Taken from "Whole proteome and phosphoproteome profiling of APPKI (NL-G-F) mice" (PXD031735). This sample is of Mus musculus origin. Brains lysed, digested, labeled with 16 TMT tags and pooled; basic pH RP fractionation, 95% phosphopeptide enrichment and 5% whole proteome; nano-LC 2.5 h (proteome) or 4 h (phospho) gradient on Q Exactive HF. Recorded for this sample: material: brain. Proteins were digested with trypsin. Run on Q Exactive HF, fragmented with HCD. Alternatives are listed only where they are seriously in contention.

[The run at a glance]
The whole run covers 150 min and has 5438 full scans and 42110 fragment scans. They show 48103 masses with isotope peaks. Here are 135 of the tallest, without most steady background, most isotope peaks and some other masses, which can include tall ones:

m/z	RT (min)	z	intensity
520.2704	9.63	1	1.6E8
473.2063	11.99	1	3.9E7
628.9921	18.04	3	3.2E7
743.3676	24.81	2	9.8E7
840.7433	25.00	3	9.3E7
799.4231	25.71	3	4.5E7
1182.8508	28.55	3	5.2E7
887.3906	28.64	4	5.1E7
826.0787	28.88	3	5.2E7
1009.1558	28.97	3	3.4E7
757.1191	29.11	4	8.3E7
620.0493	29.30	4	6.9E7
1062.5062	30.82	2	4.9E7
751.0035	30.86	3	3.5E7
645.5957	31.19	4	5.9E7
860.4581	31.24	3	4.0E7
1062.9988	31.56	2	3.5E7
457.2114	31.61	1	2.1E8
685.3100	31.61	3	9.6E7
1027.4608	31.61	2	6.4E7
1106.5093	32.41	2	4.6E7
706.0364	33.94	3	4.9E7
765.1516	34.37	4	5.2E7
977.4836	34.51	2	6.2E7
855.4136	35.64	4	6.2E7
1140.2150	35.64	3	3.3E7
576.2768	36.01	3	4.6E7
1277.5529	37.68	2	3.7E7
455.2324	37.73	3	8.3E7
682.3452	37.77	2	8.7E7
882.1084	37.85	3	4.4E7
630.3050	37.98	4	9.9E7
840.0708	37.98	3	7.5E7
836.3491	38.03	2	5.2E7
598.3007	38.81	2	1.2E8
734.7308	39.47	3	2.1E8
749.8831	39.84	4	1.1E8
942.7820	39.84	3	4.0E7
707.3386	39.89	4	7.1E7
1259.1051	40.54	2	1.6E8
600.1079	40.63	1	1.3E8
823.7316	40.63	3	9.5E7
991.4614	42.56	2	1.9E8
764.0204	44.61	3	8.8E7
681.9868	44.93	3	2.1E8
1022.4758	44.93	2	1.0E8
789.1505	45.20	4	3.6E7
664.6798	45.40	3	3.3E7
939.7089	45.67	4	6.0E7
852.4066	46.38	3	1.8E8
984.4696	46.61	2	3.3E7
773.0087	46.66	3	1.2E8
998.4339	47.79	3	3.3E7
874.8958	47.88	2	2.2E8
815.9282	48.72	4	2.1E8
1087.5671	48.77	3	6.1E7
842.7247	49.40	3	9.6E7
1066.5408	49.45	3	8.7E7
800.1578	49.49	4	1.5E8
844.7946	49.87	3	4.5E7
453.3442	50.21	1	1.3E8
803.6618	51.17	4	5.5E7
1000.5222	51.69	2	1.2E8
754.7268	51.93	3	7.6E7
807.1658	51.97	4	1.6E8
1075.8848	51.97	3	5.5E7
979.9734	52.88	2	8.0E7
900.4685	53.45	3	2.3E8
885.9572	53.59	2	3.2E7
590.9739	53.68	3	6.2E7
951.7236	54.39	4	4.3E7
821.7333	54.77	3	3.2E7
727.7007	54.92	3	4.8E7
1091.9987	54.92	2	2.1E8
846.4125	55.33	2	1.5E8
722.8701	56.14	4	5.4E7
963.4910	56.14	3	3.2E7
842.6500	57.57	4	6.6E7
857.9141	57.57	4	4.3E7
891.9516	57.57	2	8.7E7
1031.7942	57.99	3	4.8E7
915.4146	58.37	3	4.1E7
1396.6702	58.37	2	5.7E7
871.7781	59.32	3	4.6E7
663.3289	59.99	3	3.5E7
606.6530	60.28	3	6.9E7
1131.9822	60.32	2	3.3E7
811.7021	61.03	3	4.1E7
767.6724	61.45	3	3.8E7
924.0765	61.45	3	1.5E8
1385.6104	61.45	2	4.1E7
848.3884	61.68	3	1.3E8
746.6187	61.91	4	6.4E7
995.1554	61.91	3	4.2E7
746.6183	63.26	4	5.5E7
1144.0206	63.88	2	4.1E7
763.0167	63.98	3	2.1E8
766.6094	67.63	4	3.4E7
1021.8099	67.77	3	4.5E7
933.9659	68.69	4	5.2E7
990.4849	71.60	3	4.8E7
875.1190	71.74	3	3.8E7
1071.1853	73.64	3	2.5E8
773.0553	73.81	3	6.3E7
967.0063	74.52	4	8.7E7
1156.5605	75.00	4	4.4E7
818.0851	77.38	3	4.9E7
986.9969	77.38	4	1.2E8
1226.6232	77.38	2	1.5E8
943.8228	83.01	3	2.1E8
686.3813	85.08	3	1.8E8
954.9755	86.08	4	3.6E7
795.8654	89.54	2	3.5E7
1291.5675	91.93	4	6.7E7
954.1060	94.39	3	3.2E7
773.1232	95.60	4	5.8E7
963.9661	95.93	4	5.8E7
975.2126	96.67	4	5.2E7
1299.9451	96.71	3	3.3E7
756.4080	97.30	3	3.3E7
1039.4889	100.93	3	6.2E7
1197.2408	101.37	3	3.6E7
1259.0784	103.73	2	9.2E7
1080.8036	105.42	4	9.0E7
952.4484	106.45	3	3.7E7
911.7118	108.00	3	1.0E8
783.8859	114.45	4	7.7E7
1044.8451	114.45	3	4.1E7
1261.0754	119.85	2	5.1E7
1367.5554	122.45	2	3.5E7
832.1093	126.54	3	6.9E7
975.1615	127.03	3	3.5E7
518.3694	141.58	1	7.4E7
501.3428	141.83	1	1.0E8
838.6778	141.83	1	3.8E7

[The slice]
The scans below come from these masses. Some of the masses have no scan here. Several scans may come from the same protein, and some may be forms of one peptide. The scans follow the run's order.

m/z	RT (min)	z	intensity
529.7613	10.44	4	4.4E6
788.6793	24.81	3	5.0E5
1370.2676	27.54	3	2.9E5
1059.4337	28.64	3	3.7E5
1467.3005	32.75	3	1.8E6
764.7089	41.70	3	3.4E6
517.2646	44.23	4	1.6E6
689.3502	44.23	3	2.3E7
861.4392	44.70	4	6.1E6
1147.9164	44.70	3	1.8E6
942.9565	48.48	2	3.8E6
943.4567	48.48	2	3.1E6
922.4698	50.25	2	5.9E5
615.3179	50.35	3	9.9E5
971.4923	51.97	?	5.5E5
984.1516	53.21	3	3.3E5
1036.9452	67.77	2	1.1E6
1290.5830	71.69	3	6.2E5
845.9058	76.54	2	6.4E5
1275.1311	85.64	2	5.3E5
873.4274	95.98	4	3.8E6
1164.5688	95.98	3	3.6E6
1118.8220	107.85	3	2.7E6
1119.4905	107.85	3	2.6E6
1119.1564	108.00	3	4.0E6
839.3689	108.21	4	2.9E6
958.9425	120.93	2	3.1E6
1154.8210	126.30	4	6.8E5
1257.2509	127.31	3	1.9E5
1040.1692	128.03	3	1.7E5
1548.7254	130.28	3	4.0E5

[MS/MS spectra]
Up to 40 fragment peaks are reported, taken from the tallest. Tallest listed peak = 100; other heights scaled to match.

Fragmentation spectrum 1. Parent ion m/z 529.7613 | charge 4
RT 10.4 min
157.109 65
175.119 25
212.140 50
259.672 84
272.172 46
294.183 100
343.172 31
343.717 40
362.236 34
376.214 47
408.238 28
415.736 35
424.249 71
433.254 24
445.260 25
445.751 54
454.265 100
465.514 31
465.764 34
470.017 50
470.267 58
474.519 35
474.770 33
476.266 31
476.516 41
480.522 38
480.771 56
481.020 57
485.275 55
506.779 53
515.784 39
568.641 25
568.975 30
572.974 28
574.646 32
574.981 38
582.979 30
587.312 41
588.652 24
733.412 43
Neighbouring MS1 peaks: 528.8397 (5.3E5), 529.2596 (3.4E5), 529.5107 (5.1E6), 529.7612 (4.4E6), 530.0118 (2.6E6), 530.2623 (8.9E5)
Peptide matches:
1. [TMTpro]-GRS[Phospho]VEQS[Phospho]PPRERPR selected as M+1 (99%)
Peak labels: 454.265 is y7^2; 294.183 is b3-H3PO4^2; 259.672 is b2^2; 157.109 is y1-H2O; 445.751 is y7-NH3^2; 272.172 is y2; 733.412 is internal-PPRERP; 343.717 is b4-H3PO4^2; 362.236 is b1; 343.172 is b3^2; 408.238 is b5-H3PO4^2; 175.119 is y1; 445.260 is y7-H2O^2

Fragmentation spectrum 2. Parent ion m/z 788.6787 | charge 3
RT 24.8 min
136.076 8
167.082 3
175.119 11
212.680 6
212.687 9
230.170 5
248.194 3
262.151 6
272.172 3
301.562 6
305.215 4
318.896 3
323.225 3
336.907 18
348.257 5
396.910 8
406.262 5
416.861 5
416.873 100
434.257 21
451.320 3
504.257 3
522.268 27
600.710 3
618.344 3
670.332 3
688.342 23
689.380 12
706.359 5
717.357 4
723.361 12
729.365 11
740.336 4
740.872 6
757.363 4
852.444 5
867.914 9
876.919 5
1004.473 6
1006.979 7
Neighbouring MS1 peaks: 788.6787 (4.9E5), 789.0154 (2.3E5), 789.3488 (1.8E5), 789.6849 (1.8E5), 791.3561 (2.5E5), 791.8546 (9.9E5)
Peptide matches:
1. [TMTpro]-EPSAYQSSTRS[Phospho]PS[Phospho]PYSR (85%)
Peak labels: 522.268 is y4; 688.342 is y6-H3PO4; 434.257 is b1; 689.380 is b4; 175.119 is y1; 136.076 is Imm-Y; 740.872 is b11-H3PO4^2; 262.151 is y2; 706.359 is b10^2; 406.262 is a1; 852.444 is b5; 305.215 is intact tag; 504.257 is y4-H2O; 618.344 is b3

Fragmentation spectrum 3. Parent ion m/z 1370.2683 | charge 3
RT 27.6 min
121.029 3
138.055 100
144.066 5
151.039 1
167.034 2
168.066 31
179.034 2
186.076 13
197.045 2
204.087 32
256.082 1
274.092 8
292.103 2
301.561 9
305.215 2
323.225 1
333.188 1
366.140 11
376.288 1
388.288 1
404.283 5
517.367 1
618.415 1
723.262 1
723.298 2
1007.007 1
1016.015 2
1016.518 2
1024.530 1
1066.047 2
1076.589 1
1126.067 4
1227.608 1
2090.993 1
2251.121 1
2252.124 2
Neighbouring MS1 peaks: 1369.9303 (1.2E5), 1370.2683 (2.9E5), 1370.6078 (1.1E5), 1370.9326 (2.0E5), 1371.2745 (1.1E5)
Peptide matches:
1. [TMTpro]-VLTNQESPYQNHTGR carrying about 2061 Da of N-glycan of unsettled composition (90%)
Peak labels: 138.055 is HexNAc fragment; 204.087 is HexNAc; 168.066 is HexNAc-2H2O; 186.076 is HexNAc-H2O; 366.140 is HexHexNAc; 404.283 is b1; 144.066 is HexNAc fragment; 1126.067 is Y1^2; 2252.124 is Y1 13C; 305.215 is intact tag; 376.288 is a1; 517.367 is b2; 618.415 is b3; 1024.530 is Y0^2; 1076.589 is b7; 2251.121 is Y1; 1227.608 is Y2^2; 333.188 is y3

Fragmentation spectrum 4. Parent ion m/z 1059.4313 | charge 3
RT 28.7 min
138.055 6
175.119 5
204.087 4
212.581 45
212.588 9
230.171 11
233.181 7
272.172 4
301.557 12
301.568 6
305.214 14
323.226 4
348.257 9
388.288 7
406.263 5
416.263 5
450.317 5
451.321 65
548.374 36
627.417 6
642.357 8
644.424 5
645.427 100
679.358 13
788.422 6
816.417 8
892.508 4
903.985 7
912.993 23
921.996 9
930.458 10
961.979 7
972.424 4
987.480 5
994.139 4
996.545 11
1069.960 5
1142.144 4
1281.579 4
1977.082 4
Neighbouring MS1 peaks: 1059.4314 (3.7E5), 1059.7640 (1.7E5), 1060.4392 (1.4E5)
Peptide matches:
1. [TMTpro]-TGSEHNGPM[Oxidation]DGQS[Phospho]GS[Phospho]ETS[Phospho]PDPPK[TMTpro] (25%)
2. [TMTpro]-TGSEHNGPM[Oxidation]DGQS[Phospho]GSET[Phospho]S[Phospho]PDPPK[TMTpro] (25%)
3. [TMTpro]-TGSEHNGPM[Oxidation]DGQSGS[Phospho]ET[Phospho]S[Phospho]PDPPK[TMTpro] (25%)
4. [TMTpro]-TGSEHNGPM[Oxidation]DGQS[Phospho]GS[Phospho]ET[Phospho]SPDPPK[TMTpro] (10%)
The site of the modification is ambiguous.
Peak labels for the leading candidate: 645.427 is y3; 451.321 is y1; 548.374 is y2; 305.214 is intact tag; 679.358 is b4; 930.458 is b6; 816.417 is b5; 788.422 is a5; 627.417 is y3-H2O; 406.263 is b1; 987.480 is b7

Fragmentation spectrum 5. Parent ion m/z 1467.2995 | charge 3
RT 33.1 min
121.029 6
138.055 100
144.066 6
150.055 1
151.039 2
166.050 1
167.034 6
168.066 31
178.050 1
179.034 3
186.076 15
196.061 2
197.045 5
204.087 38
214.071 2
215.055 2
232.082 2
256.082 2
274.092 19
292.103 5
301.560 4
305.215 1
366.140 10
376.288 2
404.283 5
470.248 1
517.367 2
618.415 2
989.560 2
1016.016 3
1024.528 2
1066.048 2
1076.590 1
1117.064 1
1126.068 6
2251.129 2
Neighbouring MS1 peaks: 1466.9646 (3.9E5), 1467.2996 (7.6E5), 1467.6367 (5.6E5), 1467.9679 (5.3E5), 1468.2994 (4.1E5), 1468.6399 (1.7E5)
Peptide matches:
1. [TMTpro]-VLTNQESPYQNHTGR carrying about 2352 Da of N-glycan of unsettled composition (90%)
Peak labels: 138.055 is HexNAc fragment; 204.087 is HexNAc; 168.066 is HexNAc-2H2O; 274.092 is NeuAc-H2O; 186.076 is HexNAc-H2O; 366.140 is HexHexNAc; 1126.068 is Y1^2; 144.066 is HexNAc fragment; 292.103 is NeuAc; 404.283 is b1; 517.367 is b2; 1024.528 is Y0^2; 376.288 is a1; 989.560 is b6; 2251.129 is Y1; 618.415 is b3; 470.248 is y4; 305.215 is intact tag; 1076.590 is b7

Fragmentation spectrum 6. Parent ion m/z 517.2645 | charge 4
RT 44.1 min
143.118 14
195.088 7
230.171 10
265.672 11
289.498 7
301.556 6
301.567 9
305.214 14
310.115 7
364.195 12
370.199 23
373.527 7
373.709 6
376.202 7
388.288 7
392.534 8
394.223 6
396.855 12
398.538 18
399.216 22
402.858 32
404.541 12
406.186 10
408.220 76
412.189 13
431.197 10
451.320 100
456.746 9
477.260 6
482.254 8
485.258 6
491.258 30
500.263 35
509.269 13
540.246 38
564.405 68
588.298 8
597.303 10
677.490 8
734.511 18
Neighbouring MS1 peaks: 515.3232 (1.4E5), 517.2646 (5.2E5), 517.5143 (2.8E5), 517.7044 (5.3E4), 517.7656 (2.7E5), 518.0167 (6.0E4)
Peptide matches:
1. [TMTpro]-S[Phospho]RESS[Phospho]PSHGLLK[TMTpro] (55%)
2. [TMTpro]-S[Phospho]RESSPS[Phospho]HGLLK[TMTpro] (25%)
3. [TMTpro]-SRES[Phospho]S[Phospho]PSHGLLK[TMTpro] (10%)
The site of the modification is ambiguous.
Peak labels for the leading candidate: 451.320 is y1; 408.220 is y8^3; 564.405 is y2; 734.511 is y4; 305.214 is intact tag; 265.672 is b2-H3PO4^2; 677.490 is y3; 373.709 is b4-H3PO4^2

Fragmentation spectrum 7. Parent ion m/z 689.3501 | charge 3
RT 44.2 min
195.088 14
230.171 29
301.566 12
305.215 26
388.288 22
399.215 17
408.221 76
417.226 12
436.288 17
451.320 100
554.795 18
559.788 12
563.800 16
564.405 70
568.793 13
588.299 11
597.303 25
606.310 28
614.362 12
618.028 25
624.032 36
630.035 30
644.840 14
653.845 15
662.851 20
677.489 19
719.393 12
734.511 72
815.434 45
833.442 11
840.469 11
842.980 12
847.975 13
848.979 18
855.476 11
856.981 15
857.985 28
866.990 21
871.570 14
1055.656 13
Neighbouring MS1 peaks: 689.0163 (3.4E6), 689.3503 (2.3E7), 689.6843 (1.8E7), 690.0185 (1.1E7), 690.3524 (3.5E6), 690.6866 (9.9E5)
Peptide matches:
1. [TMTpro]-SRESS[Phospho]PS[Phospho]HGLLK[TMTpro] (45%)
2. [TMTpro]-S[Phospho]RESSPS[Phospho]HGLLK[TMTpro] (40%)
3. [TMTpro]-SRES[Phospho]SPS[Phospho]HGLLK[TMTpro] (10%)
The site of the modification is ambiguous.
Peak labels for the leading candidate: 451.320 is y1; 734.511 is y4; 564.405 is y2; 305.215 is intact tag; 677.489 is y3; 436.288 is y5^2; 871.570 is y5; 417.226 is b5-H3PO4^2; 833.442 is b5-H3PO4

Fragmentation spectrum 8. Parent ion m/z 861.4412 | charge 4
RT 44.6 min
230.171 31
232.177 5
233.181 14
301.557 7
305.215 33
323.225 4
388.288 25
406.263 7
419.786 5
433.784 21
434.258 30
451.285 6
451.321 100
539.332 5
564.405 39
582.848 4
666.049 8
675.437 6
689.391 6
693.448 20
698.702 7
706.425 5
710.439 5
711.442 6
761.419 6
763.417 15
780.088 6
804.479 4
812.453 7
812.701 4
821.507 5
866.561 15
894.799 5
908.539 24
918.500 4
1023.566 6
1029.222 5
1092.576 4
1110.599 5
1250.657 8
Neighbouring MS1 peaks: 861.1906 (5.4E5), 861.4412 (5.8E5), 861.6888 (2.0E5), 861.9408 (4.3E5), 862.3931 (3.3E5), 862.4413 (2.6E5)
Peptide matches:
1. [TMTpro]-EK[TMTpro]PNSGGTK[TMTpro]S[Phospho]DS[Phospho]ASDSQEIK[TMTpro] selected as M+1 (40%)
2. [TMTpro]-EK[TMTpro]PNSGGT[Phospho]K[TMTpro]SDS[Phospho]ASDSQEIK[TMTpro] selected as M+1 (25%)
3. [TMTpro]-EK[TMTpro]PNSGGTK[TMTpro]S[Phospho]DSAS[Phospho]DSQEIK[TMTpro] selected as M+1 (10%)
4. [TMTpro]-EK[TMTpro]PNSGGT[Phospho]K[TMTpro]SDSAS[Phospho]DSQEIK[TMTpro] selected as M+1 (5%)
The site of the modification is ambiguous.
Peak labels for the leading candidate: 451.321 is y1; 564.405 is y2; 305.215 is intact tag; 434.258 is b1; 908.539 is y5; 433.784 is b2^2; 693.448 is y3; 866.561 is b2; 1250.657 is y9-H3PO4; 698.702 is b11^3; 406.263 is a1; 1023.566 is y6; 675.437 is y3-H2O; 539.332 is b4^2; 821.507 is y4; 1110.599 is y7; 582.848 is b5^2; 804.479 is y4-NH3

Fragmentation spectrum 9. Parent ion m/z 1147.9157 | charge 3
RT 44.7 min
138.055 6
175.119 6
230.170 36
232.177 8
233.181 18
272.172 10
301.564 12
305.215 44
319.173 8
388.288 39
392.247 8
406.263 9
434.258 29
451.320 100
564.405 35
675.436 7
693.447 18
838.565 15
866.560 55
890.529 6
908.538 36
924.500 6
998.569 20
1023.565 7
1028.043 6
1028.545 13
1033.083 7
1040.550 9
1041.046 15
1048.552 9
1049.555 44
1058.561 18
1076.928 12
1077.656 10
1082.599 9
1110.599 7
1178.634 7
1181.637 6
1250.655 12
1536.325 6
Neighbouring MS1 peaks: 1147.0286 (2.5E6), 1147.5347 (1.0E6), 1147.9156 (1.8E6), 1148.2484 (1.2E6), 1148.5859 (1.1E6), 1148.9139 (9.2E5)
Peptide matches:
1. [TMTpro]-EK[TMTpro]PNS[Phospho]GGTK[TMTpro]SDS[Phospho]ASDSQEIK[TMTpro] (45%)
2. [TMTpro]-EK[TMTpro]PNSGGTK[TMTpro]S[Phospho]DS[Phospho]ASDSQEIK[TMTpro] (30%)
3. [TMTpro]-EK[TMTpro]PNSGGT[Phospho]K[TMTpro]SDS[Phospho]ASDSQEIK[TMTpro] (25%)
The site of the modification is ambiguous.
Peak labels for the leading candidate: 451.320 is y1; 866.560 is b2; 305.215 is intact tag; 908.538 is y5; 564.405 is y2; 434.258 is b1; 998.569 is b11-H3PO4^2; 693.447 is y3; 838.565 is a2; 1250.655 is y9-H3PO4; 1077.656 is b4; 406.263 is a1; 1110.599 is y7; 1023.565 is y6; 675.436 is y3-H2O; 890.529 is y5-H2O; 1181.637 is y8

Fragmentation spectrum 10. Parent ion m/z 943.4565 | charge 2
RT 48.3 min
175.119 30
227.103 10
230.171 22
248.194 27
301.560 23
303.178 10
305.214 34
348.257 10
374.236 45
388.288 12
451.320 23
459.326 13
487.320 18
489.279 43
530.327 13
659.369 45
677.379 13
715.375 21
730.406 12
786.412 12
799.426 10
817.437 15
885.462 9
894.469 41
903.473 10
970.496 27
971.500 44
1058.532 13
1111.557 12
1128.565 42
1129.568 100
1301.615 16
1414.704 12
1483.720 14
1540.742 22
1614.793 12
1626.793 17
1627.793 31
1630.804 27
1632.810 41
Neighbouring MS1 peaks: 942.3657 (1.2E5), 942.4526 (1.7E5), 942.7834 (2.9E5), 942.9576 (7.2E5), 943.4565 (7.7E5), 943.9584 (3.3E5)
Peptide matches:
1. [TMTpro]-S[Phospho]LGDASPSAPESVGAR selected as M+1 (95%)
Peak labels: 1129.568 is y12 13C; 659.369 is b4-H3PO4; 971.500 is y10 13C; 489.279 is y5; 1128.565 is y12; 305.214 is intact tag; 175.119 is y1; 970.496 is y10; 715.375 is y7; 487.320 is b2-H3PO4; 817.437 is b6-H3PO4; 786.412 is y8; 730.406 is b5-H3PO4; 303.178 is y3

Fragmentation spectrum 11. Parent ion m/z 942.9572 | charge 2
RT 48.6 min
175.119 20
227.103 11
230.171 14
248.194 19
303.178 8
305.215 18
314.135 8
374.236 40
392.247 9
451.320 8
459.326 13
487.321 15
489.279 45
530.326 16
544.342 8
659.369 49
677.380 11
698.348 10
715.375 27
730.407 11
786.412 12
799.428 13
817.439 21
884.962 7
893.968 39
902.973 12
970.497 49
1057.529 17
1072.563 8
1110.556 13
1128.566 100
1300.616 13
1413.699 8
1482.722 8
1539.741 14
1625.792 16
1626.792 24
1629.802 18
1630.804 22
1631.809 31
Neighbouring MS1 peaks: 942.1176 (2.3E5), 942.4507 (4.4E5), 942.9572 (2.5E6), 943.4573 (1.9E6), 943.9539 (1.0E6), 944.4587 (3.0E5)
Peptide matches:
1. [TMTpro]-S[Phospho]LGDASPSAPESVGAR (99%)
Peak labels: 1128.566 is y12; 970.497 is y10; 659.369 is b4-H3PO4; 489.279 is y5; 893.968 is parent-H3PO4^2; 715.375 is y7; 817.439 is b6-H3PO4; 175.119 is y1; 305.215 is intact tag; 1057.529 is y11; 487.321 is b2-H3PO4; 1300.616 is y14; 1110.556 is y12-H2O; 786.412 is y8; 730.407 is b5-H3PO4; 227.103 is internal-PE; 698.348 is y7-NH3; 1413.699 is y15; 544.342 is b3-H3PO4; 303.178 is y3; 314.135 is internal-PES; 1072.563 is b9-H3PO4

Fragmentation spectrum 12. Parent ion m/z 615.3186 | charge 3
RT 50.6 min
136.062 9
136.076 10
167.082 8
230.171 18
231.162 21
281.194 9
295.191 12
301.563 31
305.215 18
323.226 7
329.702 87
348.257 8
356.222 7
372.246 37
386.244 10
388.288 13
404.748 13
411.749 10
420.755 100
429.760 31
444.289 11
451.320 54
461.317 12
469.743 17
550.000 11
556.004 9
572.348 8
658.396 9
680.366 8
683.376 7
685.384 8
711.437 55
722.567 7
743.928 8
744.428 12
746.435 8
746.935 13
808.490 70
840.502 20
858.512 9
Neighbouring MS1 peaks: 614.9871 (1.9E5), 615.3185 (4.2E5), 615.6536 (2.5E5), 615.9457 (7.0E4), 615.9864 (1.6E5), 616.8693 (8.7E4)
Peptide matches:
1. [TMTpro]-RQS[Phospho]IS[Phospho]PPYK[TMTpro] (99%)
Peak labels: 329.702 is b3-H3PO4^2; 808.490 is y4; 711.437 is y3; 451.320 is y1; 231.162 is b1^2; 305.215 is intact tag; 469.743 is b5-H3PO4^2; 404.748 is y4^2; 461.317 is b1; 295.191 is b2^2; 386.244 is b4-H3PO4^2; 136.076 is Imm-Y; 658.396 is b3-H3PO4; 572.348 is b2-NH3; 356.222 is y3^2

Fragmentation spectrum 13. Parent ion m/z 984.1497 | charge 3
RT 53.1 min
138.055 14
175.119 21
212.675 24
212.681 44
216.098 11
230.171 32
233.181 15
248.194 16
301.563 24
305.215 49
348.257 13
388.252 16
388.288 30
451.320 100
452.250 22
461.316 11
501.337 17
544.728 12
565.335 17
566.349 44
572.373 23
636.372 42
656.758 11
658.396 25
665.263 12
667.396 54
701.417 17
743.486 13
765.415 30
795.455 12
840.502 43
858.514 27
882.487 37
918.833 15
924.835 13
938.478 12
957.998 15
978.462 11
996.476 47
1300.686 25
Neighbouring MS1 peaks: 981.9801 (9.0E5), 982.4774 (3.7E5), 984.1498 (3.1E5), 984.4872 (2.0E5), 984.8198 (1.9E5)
Peptide matches:
1. [TMTpro]-RQS[Phospho]IS[Phospho]PPYK[TMTpro]EPSAYQSSTR (75%)
2. [TMTpro]-RQS[Phospho]ISPPY[Phospho]K[TMTpro]EPSAYQSSTR (10%)
The site of the modification is ambiguous.
Peak labels for the leading candidate: 305.215 is intact tag; 996.476 is y9; 658.396 is b3-H3PO4; 175.119 is y1; 957.998 is y14^2; 938.478 is b5-H3PO4; 978.462 is parent-NH3^3; 461.316 is b1

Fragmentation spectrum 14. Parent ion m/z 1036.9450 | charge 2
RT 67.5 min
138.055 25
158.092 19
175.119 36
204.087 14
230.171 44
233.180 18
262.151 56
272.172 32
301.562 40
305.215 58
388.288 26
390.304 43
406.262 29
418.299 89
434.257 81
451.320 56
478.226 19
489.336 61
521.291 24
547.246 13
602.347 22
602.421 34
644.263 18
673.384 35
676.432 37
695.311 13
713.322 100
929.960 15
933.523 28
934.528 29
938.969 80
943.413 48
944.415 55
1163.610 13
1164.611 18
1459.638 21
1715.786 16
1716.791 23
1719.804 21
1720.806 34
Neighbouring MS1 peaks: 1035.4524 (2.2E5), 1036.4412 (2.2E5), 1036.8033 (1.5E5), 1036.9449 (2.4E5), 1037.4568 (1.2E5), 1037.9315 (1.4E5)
Peptide matches:
1. [TMTpro]-LALSEDTEPS[Phospho]S[Phospho]SESR selected as M+1 (90%)
Peak labels: 418.299 is b1; 489.336 is b2; 305.215 is intact tag; 262.151 is y2; 390.304 is a1; 175.119 is y1; 602.421 is b3; 934.528 is b6 13C; 933.523 is b6; 478.226 is y4; 158.092 is y1-NH3; 1164.611 is b8 13C; 1163.610 is b8; 547.246 is y5-H3PO4

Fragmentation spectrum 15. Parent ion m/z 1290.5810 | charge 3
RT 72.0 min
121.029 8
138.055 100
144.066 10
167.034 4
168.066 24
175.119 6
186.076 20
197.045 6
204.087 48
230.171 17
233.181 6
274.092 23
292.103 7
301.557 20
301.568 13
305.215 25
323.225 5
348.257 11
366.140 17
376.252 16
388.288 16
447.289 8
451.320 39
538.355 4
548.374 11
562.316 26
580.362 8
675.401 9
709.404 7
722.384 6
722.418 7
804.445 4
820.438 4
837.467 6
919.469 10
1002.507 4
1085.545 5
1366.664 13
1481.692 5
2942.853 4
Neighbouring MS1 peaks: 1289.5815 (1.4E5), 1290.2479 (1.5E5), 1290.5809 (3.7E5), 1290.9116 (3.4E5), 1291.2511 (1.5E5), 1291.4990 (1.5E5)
Peptide matches:
1. [TMTpro]-AADLEDT[Phospho]T[Phospho]EEETAK[TMTpro]DN[Deamidated]GEVEDQEEK[TMTpro] selected as M+1 (90%)
Peak labels: 451.320 is y1; 562.316 is b3; 305.215 is intact tag; 376.252 is b1; 1366.664 is y9; 348.257 is a1; 919.469 is b6; 675.401 is b4; 580.362 is y2; 447.289 is b2; 709.404 is y3; 837.467 is y4; 1481.692 is y10; 804.445 is b5; 1002.507 is b7-H3PO4; 820.438 is y4-NH3

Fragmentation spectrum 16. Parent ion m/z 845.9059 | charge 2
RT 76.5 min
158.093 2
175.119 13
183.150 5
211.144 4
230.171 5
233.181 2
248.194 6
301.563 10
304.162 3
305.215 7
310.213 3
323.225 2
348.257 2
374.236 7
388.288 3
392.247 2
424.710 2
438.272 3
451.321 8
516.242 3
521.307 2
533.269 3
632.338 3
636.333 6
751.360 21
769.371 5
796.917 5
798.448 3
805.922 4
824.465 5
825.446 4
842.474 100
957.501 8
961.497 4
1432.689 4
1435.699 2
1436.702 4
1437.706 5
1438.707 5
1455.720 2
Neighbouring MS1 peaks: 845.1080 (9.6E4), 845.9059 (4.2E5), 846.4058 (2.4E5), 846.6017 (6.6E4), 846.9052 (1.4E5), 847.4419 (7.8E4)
Peptide matches:
1. [TMTpro]-S[Phospho]FDDPIVQTER (99%)
Peak labels: 842.474 is y7; 751.360 is b4-H3PO4; 175.119 is y1; 957.501 is y8; 305.215 is intact tag; 636.333 is b3-H3PO4; 796.917 is parent-H3PO4^2; 183.150 is internal-PI-CO; 824.465 is y7-H2O; 825.446 is y7-NH3; 211.144 is internal-PI; 961.497 is b6-H3PO4; 438.272 is internal-PIVQ; 310.213 is internal-PIV; 516.242 is y4-NH3; 533.269 is y4; 304.162 is y2; 632.338 is y5; 521.307 is b2-H3PO4; 158.093 is y1-NH3

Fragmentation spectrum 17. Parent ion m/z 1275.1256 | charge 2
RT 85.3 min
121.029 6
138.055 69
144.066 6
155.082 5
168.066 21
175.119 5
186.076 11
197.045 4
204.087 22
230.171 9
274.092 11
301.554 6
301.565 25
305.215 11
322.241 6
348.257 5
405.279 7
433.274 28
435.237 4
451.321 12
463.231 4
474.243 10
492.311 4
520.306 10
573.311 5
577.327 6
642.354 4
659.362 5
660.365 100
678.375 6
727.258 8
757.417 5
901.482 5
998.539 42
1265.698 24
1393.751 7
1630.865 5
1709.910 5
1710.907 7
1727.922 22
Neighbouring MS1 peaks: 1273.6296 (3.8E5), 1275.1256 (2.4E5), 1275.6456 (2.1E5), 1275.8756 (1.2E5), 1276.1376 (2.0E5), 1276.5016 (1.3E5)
Peptide matches:
1. [TMTpro]-QSGT[Phospho]PPGM[Oxidation]GAPGIPGASIVGGAGGR (98%)
Peak labels: 660.365 is b4-H3PO4; 998.539 is y12; 433.274 is b1; 1265.698 is y15; 1727.922 is y21-CH4SO; 305.215 is intact tag; 474.243 is y6; 520.306 is b2; 405.279 is a1; 1393.751 is y17; 577.327 is b3; 757.417 is b5-H3PO4; 573.311 is y7; 1630.865 is y20-CH4SO; 175.119 is y1; 155.082 is internal-PG; 901.482 is y11; 492.311 is a2

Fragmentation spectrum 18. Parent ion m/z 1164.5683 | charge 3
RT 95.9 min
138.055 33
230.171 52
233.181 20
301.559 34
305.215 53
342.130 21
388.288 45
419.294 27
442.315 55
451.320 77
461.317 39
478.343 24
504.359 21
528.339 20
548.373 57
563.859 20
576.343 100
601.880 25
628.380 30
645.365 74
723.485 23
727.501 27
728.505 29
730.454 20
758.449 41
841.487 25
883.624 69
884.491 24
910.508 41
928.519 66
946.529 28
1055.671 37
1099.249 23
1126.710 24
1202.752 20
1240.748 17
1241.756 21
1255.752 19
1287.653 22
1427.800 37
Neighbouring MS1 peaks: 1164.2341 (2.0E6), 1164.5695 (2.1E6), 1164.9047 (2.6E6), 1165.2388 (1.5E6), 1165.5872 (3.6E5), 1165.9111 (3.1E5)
Peptide matches:
1. [TMTpro]-RDS[Phospho]LTS[Phospho]PEDELGAEVGDEAGDK[TMTpro]K[TMTpro] selected as M+1 (65%)
2. [TMTpro]-RDSLT[Phospho]S[Phospho]PEDELGAEVGDEAGDK[TMTpro]K[TMTpro] selected as M+1 (20%)
3. [TMTpro]-RDS[Phospho]LT[Phospho]SPEDELGAEVGDEAGDK[TMTpro]K[TMTpro] selected as M+1 (5%)
The site of the modification is ambiguous.
Peak labels for the leading candidate: 576.343 is b2; 451.320 is y1; 645.365 is b3-H3PO4; 883.624 is y2; 442.315 is y2^2; 305.215 is intact tag; 758.449 is b4-H3PO4; 461.317 is b1; 1055.671 is y4; 1427.800 is y8; 628.380 is y6^2; 1126.710 is y5; 342.130 is internal-PED; 563.859 is y5^2; 528.339 is y4^2; 1255.752 is y6

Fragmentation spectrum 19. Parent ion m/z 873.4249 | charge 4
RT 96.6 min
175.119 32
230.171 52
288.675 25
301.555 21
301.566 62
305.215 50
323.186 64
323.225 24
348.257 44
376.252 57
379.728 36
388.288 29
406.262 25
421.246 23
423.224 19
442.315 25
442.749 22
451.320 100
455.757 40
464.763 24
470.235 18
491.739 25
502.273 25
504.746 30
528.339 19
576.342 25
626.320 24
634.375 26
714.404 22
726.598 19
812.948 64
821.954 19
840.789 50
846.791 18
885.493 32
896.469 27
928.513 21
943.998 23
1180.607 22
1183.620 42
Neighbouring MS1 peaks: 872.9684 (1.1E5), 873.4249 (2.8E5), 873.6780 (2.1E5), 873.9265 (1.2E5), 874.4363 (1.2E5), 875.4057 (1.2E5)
Peptide matches:
1. [TMTpro]-RDS[Phospho]LT[Phospho]SPEDELGAEVGDEAGDK[TMTpro]K[TMTpro] (50%)
2. [TMTpro]-RDS[Phospho]LTS[Phospho]PEDELGAEVGDEAGDK[TMTpro]K[TMTpro] (40%)
The site of the modification is ambiguous.
Peak labels for the leading candidate: 451.320 is y1; 323.186 is b3-H3PO4^2; 305.215 is intact tag; 379.728 is b4-H3PO4^2; 576.342 is b2; 442.315 is y2^2; 288.675 is b2^2; 714.404 is y8^2; 528.339 is y4^2; 470.235 is b5-H3PO4^2

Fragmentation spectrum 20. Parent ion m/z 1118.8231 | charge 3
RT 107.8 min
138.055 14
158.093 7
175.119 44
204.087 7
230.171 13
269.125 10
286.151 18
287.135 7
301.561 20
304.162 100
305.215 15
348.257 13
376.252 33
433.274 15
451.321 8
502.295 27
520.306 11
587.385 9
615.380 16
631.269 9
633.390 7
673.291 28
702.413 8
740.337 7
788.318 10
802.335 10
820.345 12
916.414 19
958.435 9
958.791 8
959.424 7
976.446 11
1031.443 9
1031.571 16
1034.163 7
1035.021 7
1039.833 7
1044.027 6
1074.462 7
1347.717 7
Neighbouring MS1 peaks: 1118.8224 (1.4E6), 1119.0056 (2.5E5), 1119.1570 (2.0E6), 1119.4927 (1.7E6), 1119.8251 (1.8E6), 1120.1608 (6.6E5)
Peptide matches:
1. [TMTpro]-AGSIS[Phospho]TLDS[Phospho]LDFARYSDDGNRETDER (30%)
2. [TMTpro]-AGSIS[Phospho]TLDSLDFARYS[Phospho]DDGNRETDER (30%)
3. [TMTpro]-AGSIS[Phospho]TLDSLDFARY[Phospho]SDDGNRETDER (10%)
4. [TMTpro]-AGSIST[Phospho]LDS[Phospho]LDFARYSDDGNRETDER (5%)
The site of the modification is ambiguous.
Peak labels for the leading candidate: 304.162 is y2; 175.119 is y1; 376.252 is b1; 502.295 is b3-H2O; 286.151 is y2-H2O; 615.380 is b4-H2O; 1031.571 is b8-H3PO4; 305.215 is intact tag; 433.274 is b2; 348.257 is a1; 520.306 is b3; 976.446 is y8; 958.435 is y8-H2O; 631.269 is y5-H2O; 702.413 is b5-H3PO4; 633.390 is b4; 287.135 is y2-NH3; 959.424 is y8-NH3; 158.093 is y1-NH3

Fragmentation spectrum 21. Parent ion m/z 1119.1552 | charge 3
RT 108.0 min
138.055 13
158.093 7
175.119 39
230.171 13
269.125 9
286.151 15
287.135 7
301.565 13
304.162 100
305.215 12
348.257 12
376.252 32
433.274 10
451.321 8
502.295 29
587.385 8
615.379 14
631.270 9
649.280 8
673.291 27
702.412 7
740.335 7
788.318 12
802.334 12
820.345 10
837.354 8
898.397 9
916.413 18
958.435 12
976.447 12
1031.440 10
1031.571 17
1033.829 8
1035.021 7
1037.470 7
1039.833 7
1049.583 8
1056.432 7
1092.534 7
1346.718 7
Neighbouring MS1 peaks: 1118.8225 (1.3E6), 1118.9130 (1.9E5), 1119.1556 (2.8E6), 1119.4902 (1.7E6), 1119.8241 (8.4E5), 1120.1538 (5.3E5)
Peptide matches:
1. [TMTpro]-AGS[Phospho]ISTLDSLDFARYS[Phospho]DDGNRETDER selected as M+1 (55%)
2. [TMTpro]-AGS[Phospho]ISTLDSLDFARY[Phospho]SDDGNRETDER selected as M+1 (20%)
The site of the modification is ambiguous.
Peak labels for the leading candidate: 304.162 is y2; 175.119 is y1; 376.252 is b1; 502.295 is b3-H3PO4; 1031.571 is b8-H3PO4; 286.151 is y2-H2O; 615.379 is b4-H3PO4; 348.257 is a1; 976.447 is y8; 958.435 is y8-H2O; 305.215 is intact tag; 433.274 is b2; 631.270 is y5-H2O; 649.280 is y5; 1346.718 is b11-H3PO4; 287.135 is y2-NH3; 158.093 is y1-NH3; 702.412 is b5-H3PO4

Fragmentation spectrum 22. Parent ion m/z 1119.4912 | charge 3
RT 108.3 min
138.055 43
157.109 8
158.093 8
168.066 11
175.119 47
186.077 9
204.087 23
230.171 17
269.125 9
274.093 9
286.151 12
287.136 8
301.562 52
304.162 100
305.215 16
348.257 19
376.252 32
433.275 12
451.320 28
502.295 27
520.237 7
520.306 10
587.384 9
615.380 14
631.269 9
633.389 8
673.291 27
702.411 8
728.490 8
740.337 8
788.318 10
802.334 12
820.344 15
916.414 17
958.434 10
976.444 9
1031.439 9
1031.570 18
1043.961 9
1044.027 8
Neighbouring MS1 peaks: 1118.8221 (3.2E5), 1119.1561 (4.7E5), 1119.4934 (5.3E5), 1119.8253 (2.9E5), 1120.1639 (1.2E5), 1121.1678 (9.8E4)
Peptide matches:
1. [TMTpro]-AGSIS[Phospho]TLDSLDFARYS[Phospho]DDGNRETDER selected as M+2 (30%)
2. [TMTpro]-AGSIS[Phospho]TLDS[Phospho]LDFARYSDDGNRETDER selected as M+2 (30%)
3. [TMTpro]-AGSIS[Phospho]TLDSLDFARY[Phospho]SDDGNRETDER selected as M+2 (10%)
4. [TMTpro]-AGSIST[Phospho]LDSLDFARYS[Phospho]DDGNRETDER selected as M+2 (5%)
The site of the modification is ambiguous.
Peak labels for the leading candidate: 304.162 is y2; 175.119 is y1; 376.252 is b1; 502.295 is b3-H2O; 348.257 is a1; 1031.570 is b8-H3PO4; 305.215 is intact tag; 615.380 is b4-H2O; 433.275 is b2; 286.151 is y2-H2O; 520.306 is b3; 958.434 is y8-H2O; 631.269 is y5-H2O; 976.444 is y8; 702.411 is b5-H3PO4; 633.389 is b4; 287.136 is y2-NH3; 158.093 is y1-NH3; 157.109 is y1-H2O; 520.237 is y4

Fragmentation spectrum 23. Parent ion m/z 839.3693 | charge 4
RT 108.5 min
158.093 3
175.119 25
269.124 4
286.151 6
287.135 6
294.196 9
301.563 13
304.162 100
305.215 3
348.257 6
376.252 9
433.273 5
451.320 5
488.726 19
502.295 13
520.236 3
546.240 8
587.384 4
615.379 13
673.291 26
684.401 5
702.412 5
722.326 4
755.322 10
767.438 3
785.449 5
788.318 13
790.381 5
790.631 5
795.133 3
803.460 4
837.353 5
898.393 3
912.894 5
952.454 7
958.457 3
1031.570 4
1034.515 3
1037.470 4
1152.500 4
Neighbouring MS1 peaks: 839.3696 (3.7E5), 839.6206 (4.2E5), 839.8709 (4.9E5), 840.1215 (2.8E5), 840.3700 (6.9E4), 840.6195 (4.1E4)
Peptide matches:
1. [TMTpro]-AGS[Phospho]ISTLDSLDFARYS[Phospho]DDGNRETDER (35%)
2. [TMTpro]-AGS[Phospho]ISTLDS[Phospho]LDFARYSDDGNRETDER (30%)
3. [TMTpro]-AGS[Phospho]ISTLDSLDFARY[Phospho]SDDGNRETDER (20%)
The site of the modification is ambiguous.
Peak labels for the leading candidate: 304.162 is y2; 175.119 is y1; 488.726 is y8^2; 502.295 is b3-H3PO4; 615.379 is b4-H3PO4; 376.252 is b1; 546.240 is y9^2; 287.135 is y2-NH3; 286.151 is y2-H2O; 348.257 is a1; 702.412 is b5-H3PO4; 433.273 is b2; 803.460 is b6-H3PO4; 1031.570 is b8-H3PO4; 520.236 is y4; 305.215 is intact tag; 158.093 is y1-NH3

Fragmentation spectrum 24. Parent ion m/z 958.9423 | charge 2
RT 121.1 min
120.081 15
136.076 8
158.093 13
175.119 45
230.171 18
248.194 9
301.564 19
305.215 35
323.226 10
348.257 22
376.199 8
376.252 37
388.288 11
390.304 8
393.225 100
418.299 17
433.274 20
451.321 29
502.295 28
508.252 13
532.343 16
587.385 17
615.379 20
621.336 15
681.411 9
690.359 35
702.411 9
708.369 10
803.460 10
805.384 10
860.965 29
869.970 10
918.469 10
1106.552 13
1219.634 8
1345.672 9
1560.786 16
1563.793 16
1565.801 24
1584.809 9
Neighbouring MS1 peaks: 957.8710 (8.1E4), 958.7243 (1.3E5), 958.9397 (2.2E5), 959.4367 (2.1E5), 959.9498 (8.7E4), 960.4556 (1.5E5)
Peptide matches:
1. [TMTpro]-AGS[Phospho]ISTLDS[Phospho]LDFAR (99%)
Peak labels: 393.225 is y3; 175.119 is y1; 376.252 is b1; 305.215 is intact tag; 690.359 is y6-H3PO4; 502.295 is b3-H3PO4; 348.257 is a1; 433.274 is b2; 615.379 is b4-H3PO4; 621.336 is y5; 120.081 is Imm-F; 508.252 is y4; 158.093 is y1-NH3; 1106.552 is y10-H3PO4; 803.460 is b6-H3PO4; 918.469 is y8-H3PO4; 805.384 is y7-H3PO4; 702.411 is b5-H3PO4; 1219.634 is y11-H3PO4; 376.199 is y3-NH3

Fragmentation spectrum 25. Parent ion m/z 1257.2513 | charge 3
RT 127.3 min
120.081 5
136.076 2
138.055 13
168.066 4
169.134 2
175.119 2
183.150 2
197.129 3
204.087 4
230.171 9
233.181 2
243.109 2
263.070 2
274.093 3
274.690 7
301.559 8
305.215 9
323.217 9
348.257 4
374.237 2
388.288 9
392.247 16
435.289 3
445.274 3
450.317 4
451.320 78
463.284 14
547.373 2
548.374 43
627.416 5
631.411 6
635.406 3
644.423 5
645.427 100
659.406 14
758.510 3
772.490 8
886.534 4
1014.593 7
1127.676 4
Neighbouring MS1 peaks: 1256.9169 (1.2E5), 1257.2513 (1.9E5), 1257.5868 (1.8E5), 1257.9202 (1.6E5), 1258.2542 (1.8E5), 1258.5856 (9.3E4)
Peptide matches:
1. [TMTpro]-SAPVLNQIFEEGES[Phospho]DDEFDM[Oxidation]DENLPPK[TMTpro] (90%)
Peak labels: 645.427 is y3; 451.320 is y1; 548.374 is y2; 392.247 is b1; 463.284 is b2; 659.406 is b4; 305.215 is intact tag; 323.217 is y3^2; 772.490 is b5; 1014.593 is b7; 274.690 is y2^2; 631.411 is a4; 627.416 is y3-H2O; 120.081 is Imm-F; 886.534 is b6; 1127.676 is b8; 758.510 is y4; 435.289 is a2; 445.274 is b2-H2O; 197.129 is internal-PV; 169.134 is internal-PV-CO; 243.109 is internal-NQ; 263.070 is internal-DM[Oxidation]

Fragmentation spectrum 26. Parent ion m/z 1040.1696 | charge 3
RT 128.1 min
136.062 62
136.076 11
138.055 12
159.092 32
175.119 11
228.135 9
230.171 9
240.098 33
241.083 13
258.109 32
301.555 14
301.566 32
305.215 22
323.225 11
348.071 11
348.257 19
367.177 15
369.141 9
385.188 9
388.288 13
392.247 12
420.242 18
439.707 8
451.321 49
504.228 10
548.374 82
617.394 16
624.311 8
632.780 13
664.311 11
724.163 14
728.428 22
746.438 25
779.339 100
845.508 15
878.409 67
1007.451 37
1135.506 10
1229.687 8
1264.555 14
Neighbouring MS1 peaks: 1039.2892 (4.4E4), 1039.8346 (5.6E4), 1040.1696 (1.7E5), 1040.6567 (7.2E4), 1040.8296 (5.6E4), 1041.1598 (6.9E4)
Peptide matches:
1. [TMTpro]-DEDDVEQELANLDPTWVES[Phospho]PK[TMTpro] selected as M+1 (99%)
Peak labels: 779.339 is b4; 548.374 is y2; 878.409 is b5; 451.321 is y1; 1007.451 is b6; 240.098 is internal-EQ-H2O; 258.109 is internal-EQ; 159.092 is Imm-W; 746.438 is y4-H3PO4; 305.215 is intact tag; 420.242 is b1; 617.394 is y3-H3PO4; 845.508 is y5-H3PO4; 367.177 is internal-PTW-H2O; 1264.555 is b8; 392.247 is a1; 664.311 is b3; 1135.506 is b7; 228.135 is internal-NL; 385.188 is internal-PTW; 1229.687 is y8-H3PO4

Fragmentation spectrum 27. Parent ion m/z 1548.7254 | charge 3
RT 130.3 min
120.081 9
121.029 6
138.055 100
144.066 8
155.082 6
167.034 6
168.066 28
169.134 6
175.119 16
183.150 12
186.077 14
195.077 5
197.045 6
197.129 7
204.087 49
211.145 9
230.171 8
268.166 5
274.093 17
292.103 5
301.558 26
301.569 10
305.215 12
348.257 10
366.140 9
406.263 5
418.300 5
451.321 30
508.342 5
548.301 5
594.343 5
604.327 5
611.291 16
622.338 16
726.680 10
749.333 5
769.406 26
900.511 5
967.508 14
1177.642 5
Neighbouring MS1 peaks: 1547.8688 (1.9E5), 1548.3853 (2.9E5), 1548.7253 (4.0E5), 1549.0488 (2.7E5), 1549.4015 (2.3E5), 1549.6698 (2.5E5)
Peptide matches:
1. [TMTpro]-TSEFPTPLFSGPLEPVAC[Carbamidomethyl]GSVISEGSPLTEQEESS[Phospho]PSHDR selected as M+2 (35%)
2. [TMTpro]-TSEFPTPLFSGPLEPVAC[Carbamidomethyl]GSVISEGS[Phospho]PLTEQEESSPSHDR selected as M+2 (10%)
3. [TMTpro]-TSEFPTPLFSGPLEPVAC[Carbamidomethyl]GSVISEGSPLTEQEES[Phospho]SPSHDR selected as M+2 (5%)
The site of the modification is ambiguous.
Peak labels for the leading candidate: 769.406 is b4; 622.338 is b3; 175.119 is y1; 611.291 is y5; 967.508 is b6; 305.215 is intact tag; 120.081 is Imm-F; 268.166 is internal-GPL; 1177.642 is b8; 604.327 is b3-H2O; 406.263 is b1; 594.343 is a3

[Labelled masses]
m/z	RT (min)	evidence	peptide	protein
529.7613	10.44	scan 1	[TMTpro]-GRS[Phospho]VEQS[Phospho]PPRERPR selected as M+1	Dact3
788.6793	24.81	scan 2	[TMTpro]-EPSAYQSSTRS[Phospho]PS[Phospho]PYSR	Cdk12
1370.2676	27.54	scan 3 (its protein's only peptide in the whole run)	[TMTpro]-VLTNQESPYQNHTGR, glycosylated (about 2061 Da of glycan, composition uncertain)	C1qa (rests on one peptide)
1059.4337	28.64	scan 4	[TMTpro]-TGSEHNGPM[Oxidation]DGQS[Phospho]GS[Phospho]ETS[Phospho]PDPPK[TMTpro] (site uncertain)	Hspa4l
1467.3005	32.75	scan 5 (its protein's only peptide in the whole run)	[TMTpro]-VLTNQESPYQNHTGR with an N-glycan of about 2352 Da, composition not settled	C1qa (rests on one peptide)
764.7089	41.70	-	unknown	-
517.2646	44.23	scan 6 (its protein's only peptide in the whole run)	[TMTpro]-S[Phospho]RESS[Phospho]PSHGLLK[TMTpro] (site uncertain)	Vcpip1 (rests on one peptide)
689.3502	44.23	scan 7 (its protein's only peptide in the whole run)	[TMTpro]-SRESS[Phospho]PS[Phospho]HGLLK[TMTpro] (site uncertain)	Vcpip1 (rests on one peptide)
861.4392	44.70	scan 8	[TMTpro]-EK[TMTpro]PNSGGTK[TMTpro]S[Phospho]DS[Phospho]ASDSQEIK[TMTpro] selected as M+1 (only a guess)	Nmt2, if the peptide is right
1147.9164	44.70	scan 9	[TMTpro]-EK[TMTpro]PNS[Phospho]GGTK[TMTpro]SDS[Phospho]ASDSQEIK[TMTpro] (site uncertain)	Nmt2
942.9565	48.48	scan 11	[TMTpro]-S[Phospho]LGDASPSAPESVGAR	Dact3
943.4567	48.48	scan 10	[TMTpro]-S[Phospho]LGDASPSAPESVGAR selected as M+1	Dact3
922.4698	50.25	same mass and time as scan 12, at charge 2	[TMTpro]-RQS[Phospho]IS[Phospho]PPYK[TMTpro]	Cdk12
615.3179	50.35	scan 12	[TMTpro]-RQS[Phospho]IS[Phospho]PPYK[TMTpro]	Cdk12
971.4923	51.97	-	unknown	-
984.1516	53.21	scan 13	[TMTpro]-RQS[Phospho]IS[Phospho]PPYK[TMTpro]EPSAYQSSTR (site uncertain)	Cdk12
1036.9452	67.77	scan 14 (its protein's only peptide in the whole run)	[TMTpro]-LALSEDTEPS[Phospho]S[Phospho]SESR selected as M+1	Fam171a2 (rests on one peptide)
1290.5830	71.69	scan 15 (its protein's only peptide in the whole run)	[TMTpro]-AADLEDT[Phospho]T[Phospho]EEETAK[TMTpro]DN[Deamidated]GEVEDQEEK[TMTpro] selected as M+1	Srpk2 (rests on one peptide)
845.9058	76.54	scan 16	[TMTpro]-S[Phospho]FDDPIVQTER	Hspa4l
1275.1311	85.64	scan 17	[TMTpro]-QSGT[Phospho]PPGM[Oxidation]GAPGIPGASIVGGAGGR	Relch
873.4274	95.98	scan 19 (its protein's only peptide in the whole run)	[TMTpro]-RDS[Phospho]LT[Phospho]SPEDELGAEVGDEAGDK[TMTpro]K[TMTpro] (site uncertain)	Fam171a2 (rests on one peptide)
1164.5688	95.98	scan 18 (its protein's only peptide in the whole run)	[TMTpro]-RDS[Phospho]LTS[Phospho]PEDELGAEVGDEAGDK[TMTpro]K[TMTpro] selected as M+1 (site uncertain)	Fam171a2 (rests on one peptide)
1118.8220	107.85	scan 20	[TMTpro]-AGSIS[Phospho]TLDS[Phospho]LDFARYSDDGNRETDER (only a guess)	Relch, if the peptide is right
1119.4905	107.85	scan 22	[TMTpro]-AGSIS[Phospho]TLDSLDFARYS[Phospho]DDGNRETDER selected as M+2 (only a guess)	Relch, if the peptide is right
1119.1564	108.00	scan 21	[TMTpro]-AGS[Phospho]ISTLDSLDFARYS[Phospho]DDGNRETDER selected as M+1 (uncertain)	Relch, if the peptide is right
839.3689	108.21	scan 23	[TMTpro]-AGS[Phospho]ISTLDSLDFARYS[Phospho]DDGNRETDER (site uncertain)	Relch
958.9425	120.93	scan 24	[TMTpro]-AGS[Phospho]ISTLDS[Phospho]LDFAR	Relch
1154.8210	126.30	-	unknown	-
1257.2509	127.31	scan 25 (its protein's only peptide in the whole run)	[TMTpro]-SAPVLNQIFEEGES[Phospho]DDEFDM[Oxidation]DENLPPK[TMTpro]	Snrk (rests on one peptide)
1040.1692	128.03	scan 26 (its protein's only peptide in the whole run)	[TMTpro]-DEDDVEQELANLDPTWVES[Phospho]PK[TMTpro] selected as M+1	Srpk2 (rests on one peptide)
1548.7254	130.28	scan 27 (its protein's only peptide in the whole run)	[TMTpro]-TSEFPTPLFSGPLEPVAC[Carbamidomethyl]GSVISEGSPLTEQEESS[Phospho]PSHDR selected as M+2 (only a guess)	Srpk2, if the peptide is right (rests on one peptide)

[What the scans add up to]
- Scans 1, 10 and 11: 2 peptides of Dapper homolog 3 (Dact3, Q0PHV7). These scans cover residues 165-180 and 368-381 of its 610 residues.
- Scans 2, 12 and 13: 3 peptides of Cyclin-dependent kinase 12 (Cdk12, Q14AX6). These scans cover residues 271-296 of its 1484 residues.
- Scans 4 and 16: 2 peptides of Heat shock 70 kDa protein 4L (Hspa4l, P48722). These scans cover residues 74-84 and 802-824 of its 838 residues.
- Scans 14, 18 and 19: 2 peptides of Protein FAM171A2 (Fam171a2, A2A699). These scans cover residues 720-734 and 783-805 of its 822 residues.
- Scans 15 and 26: 2 peptides of SRSF protein kinase 2 (Srpk2, O54781). These scans cover residues 325-349 and 360-380 of its 681 residues. Scan 27 may belong here too.
- Scans 17, 23 and 24: 3 peptides of RAB11-binding protein RELCH (Relch, Q148V7). These scans cover residues 140-164 and 178-203 of its 1216 residues. Scans 20, 21 and 22 may belong here too.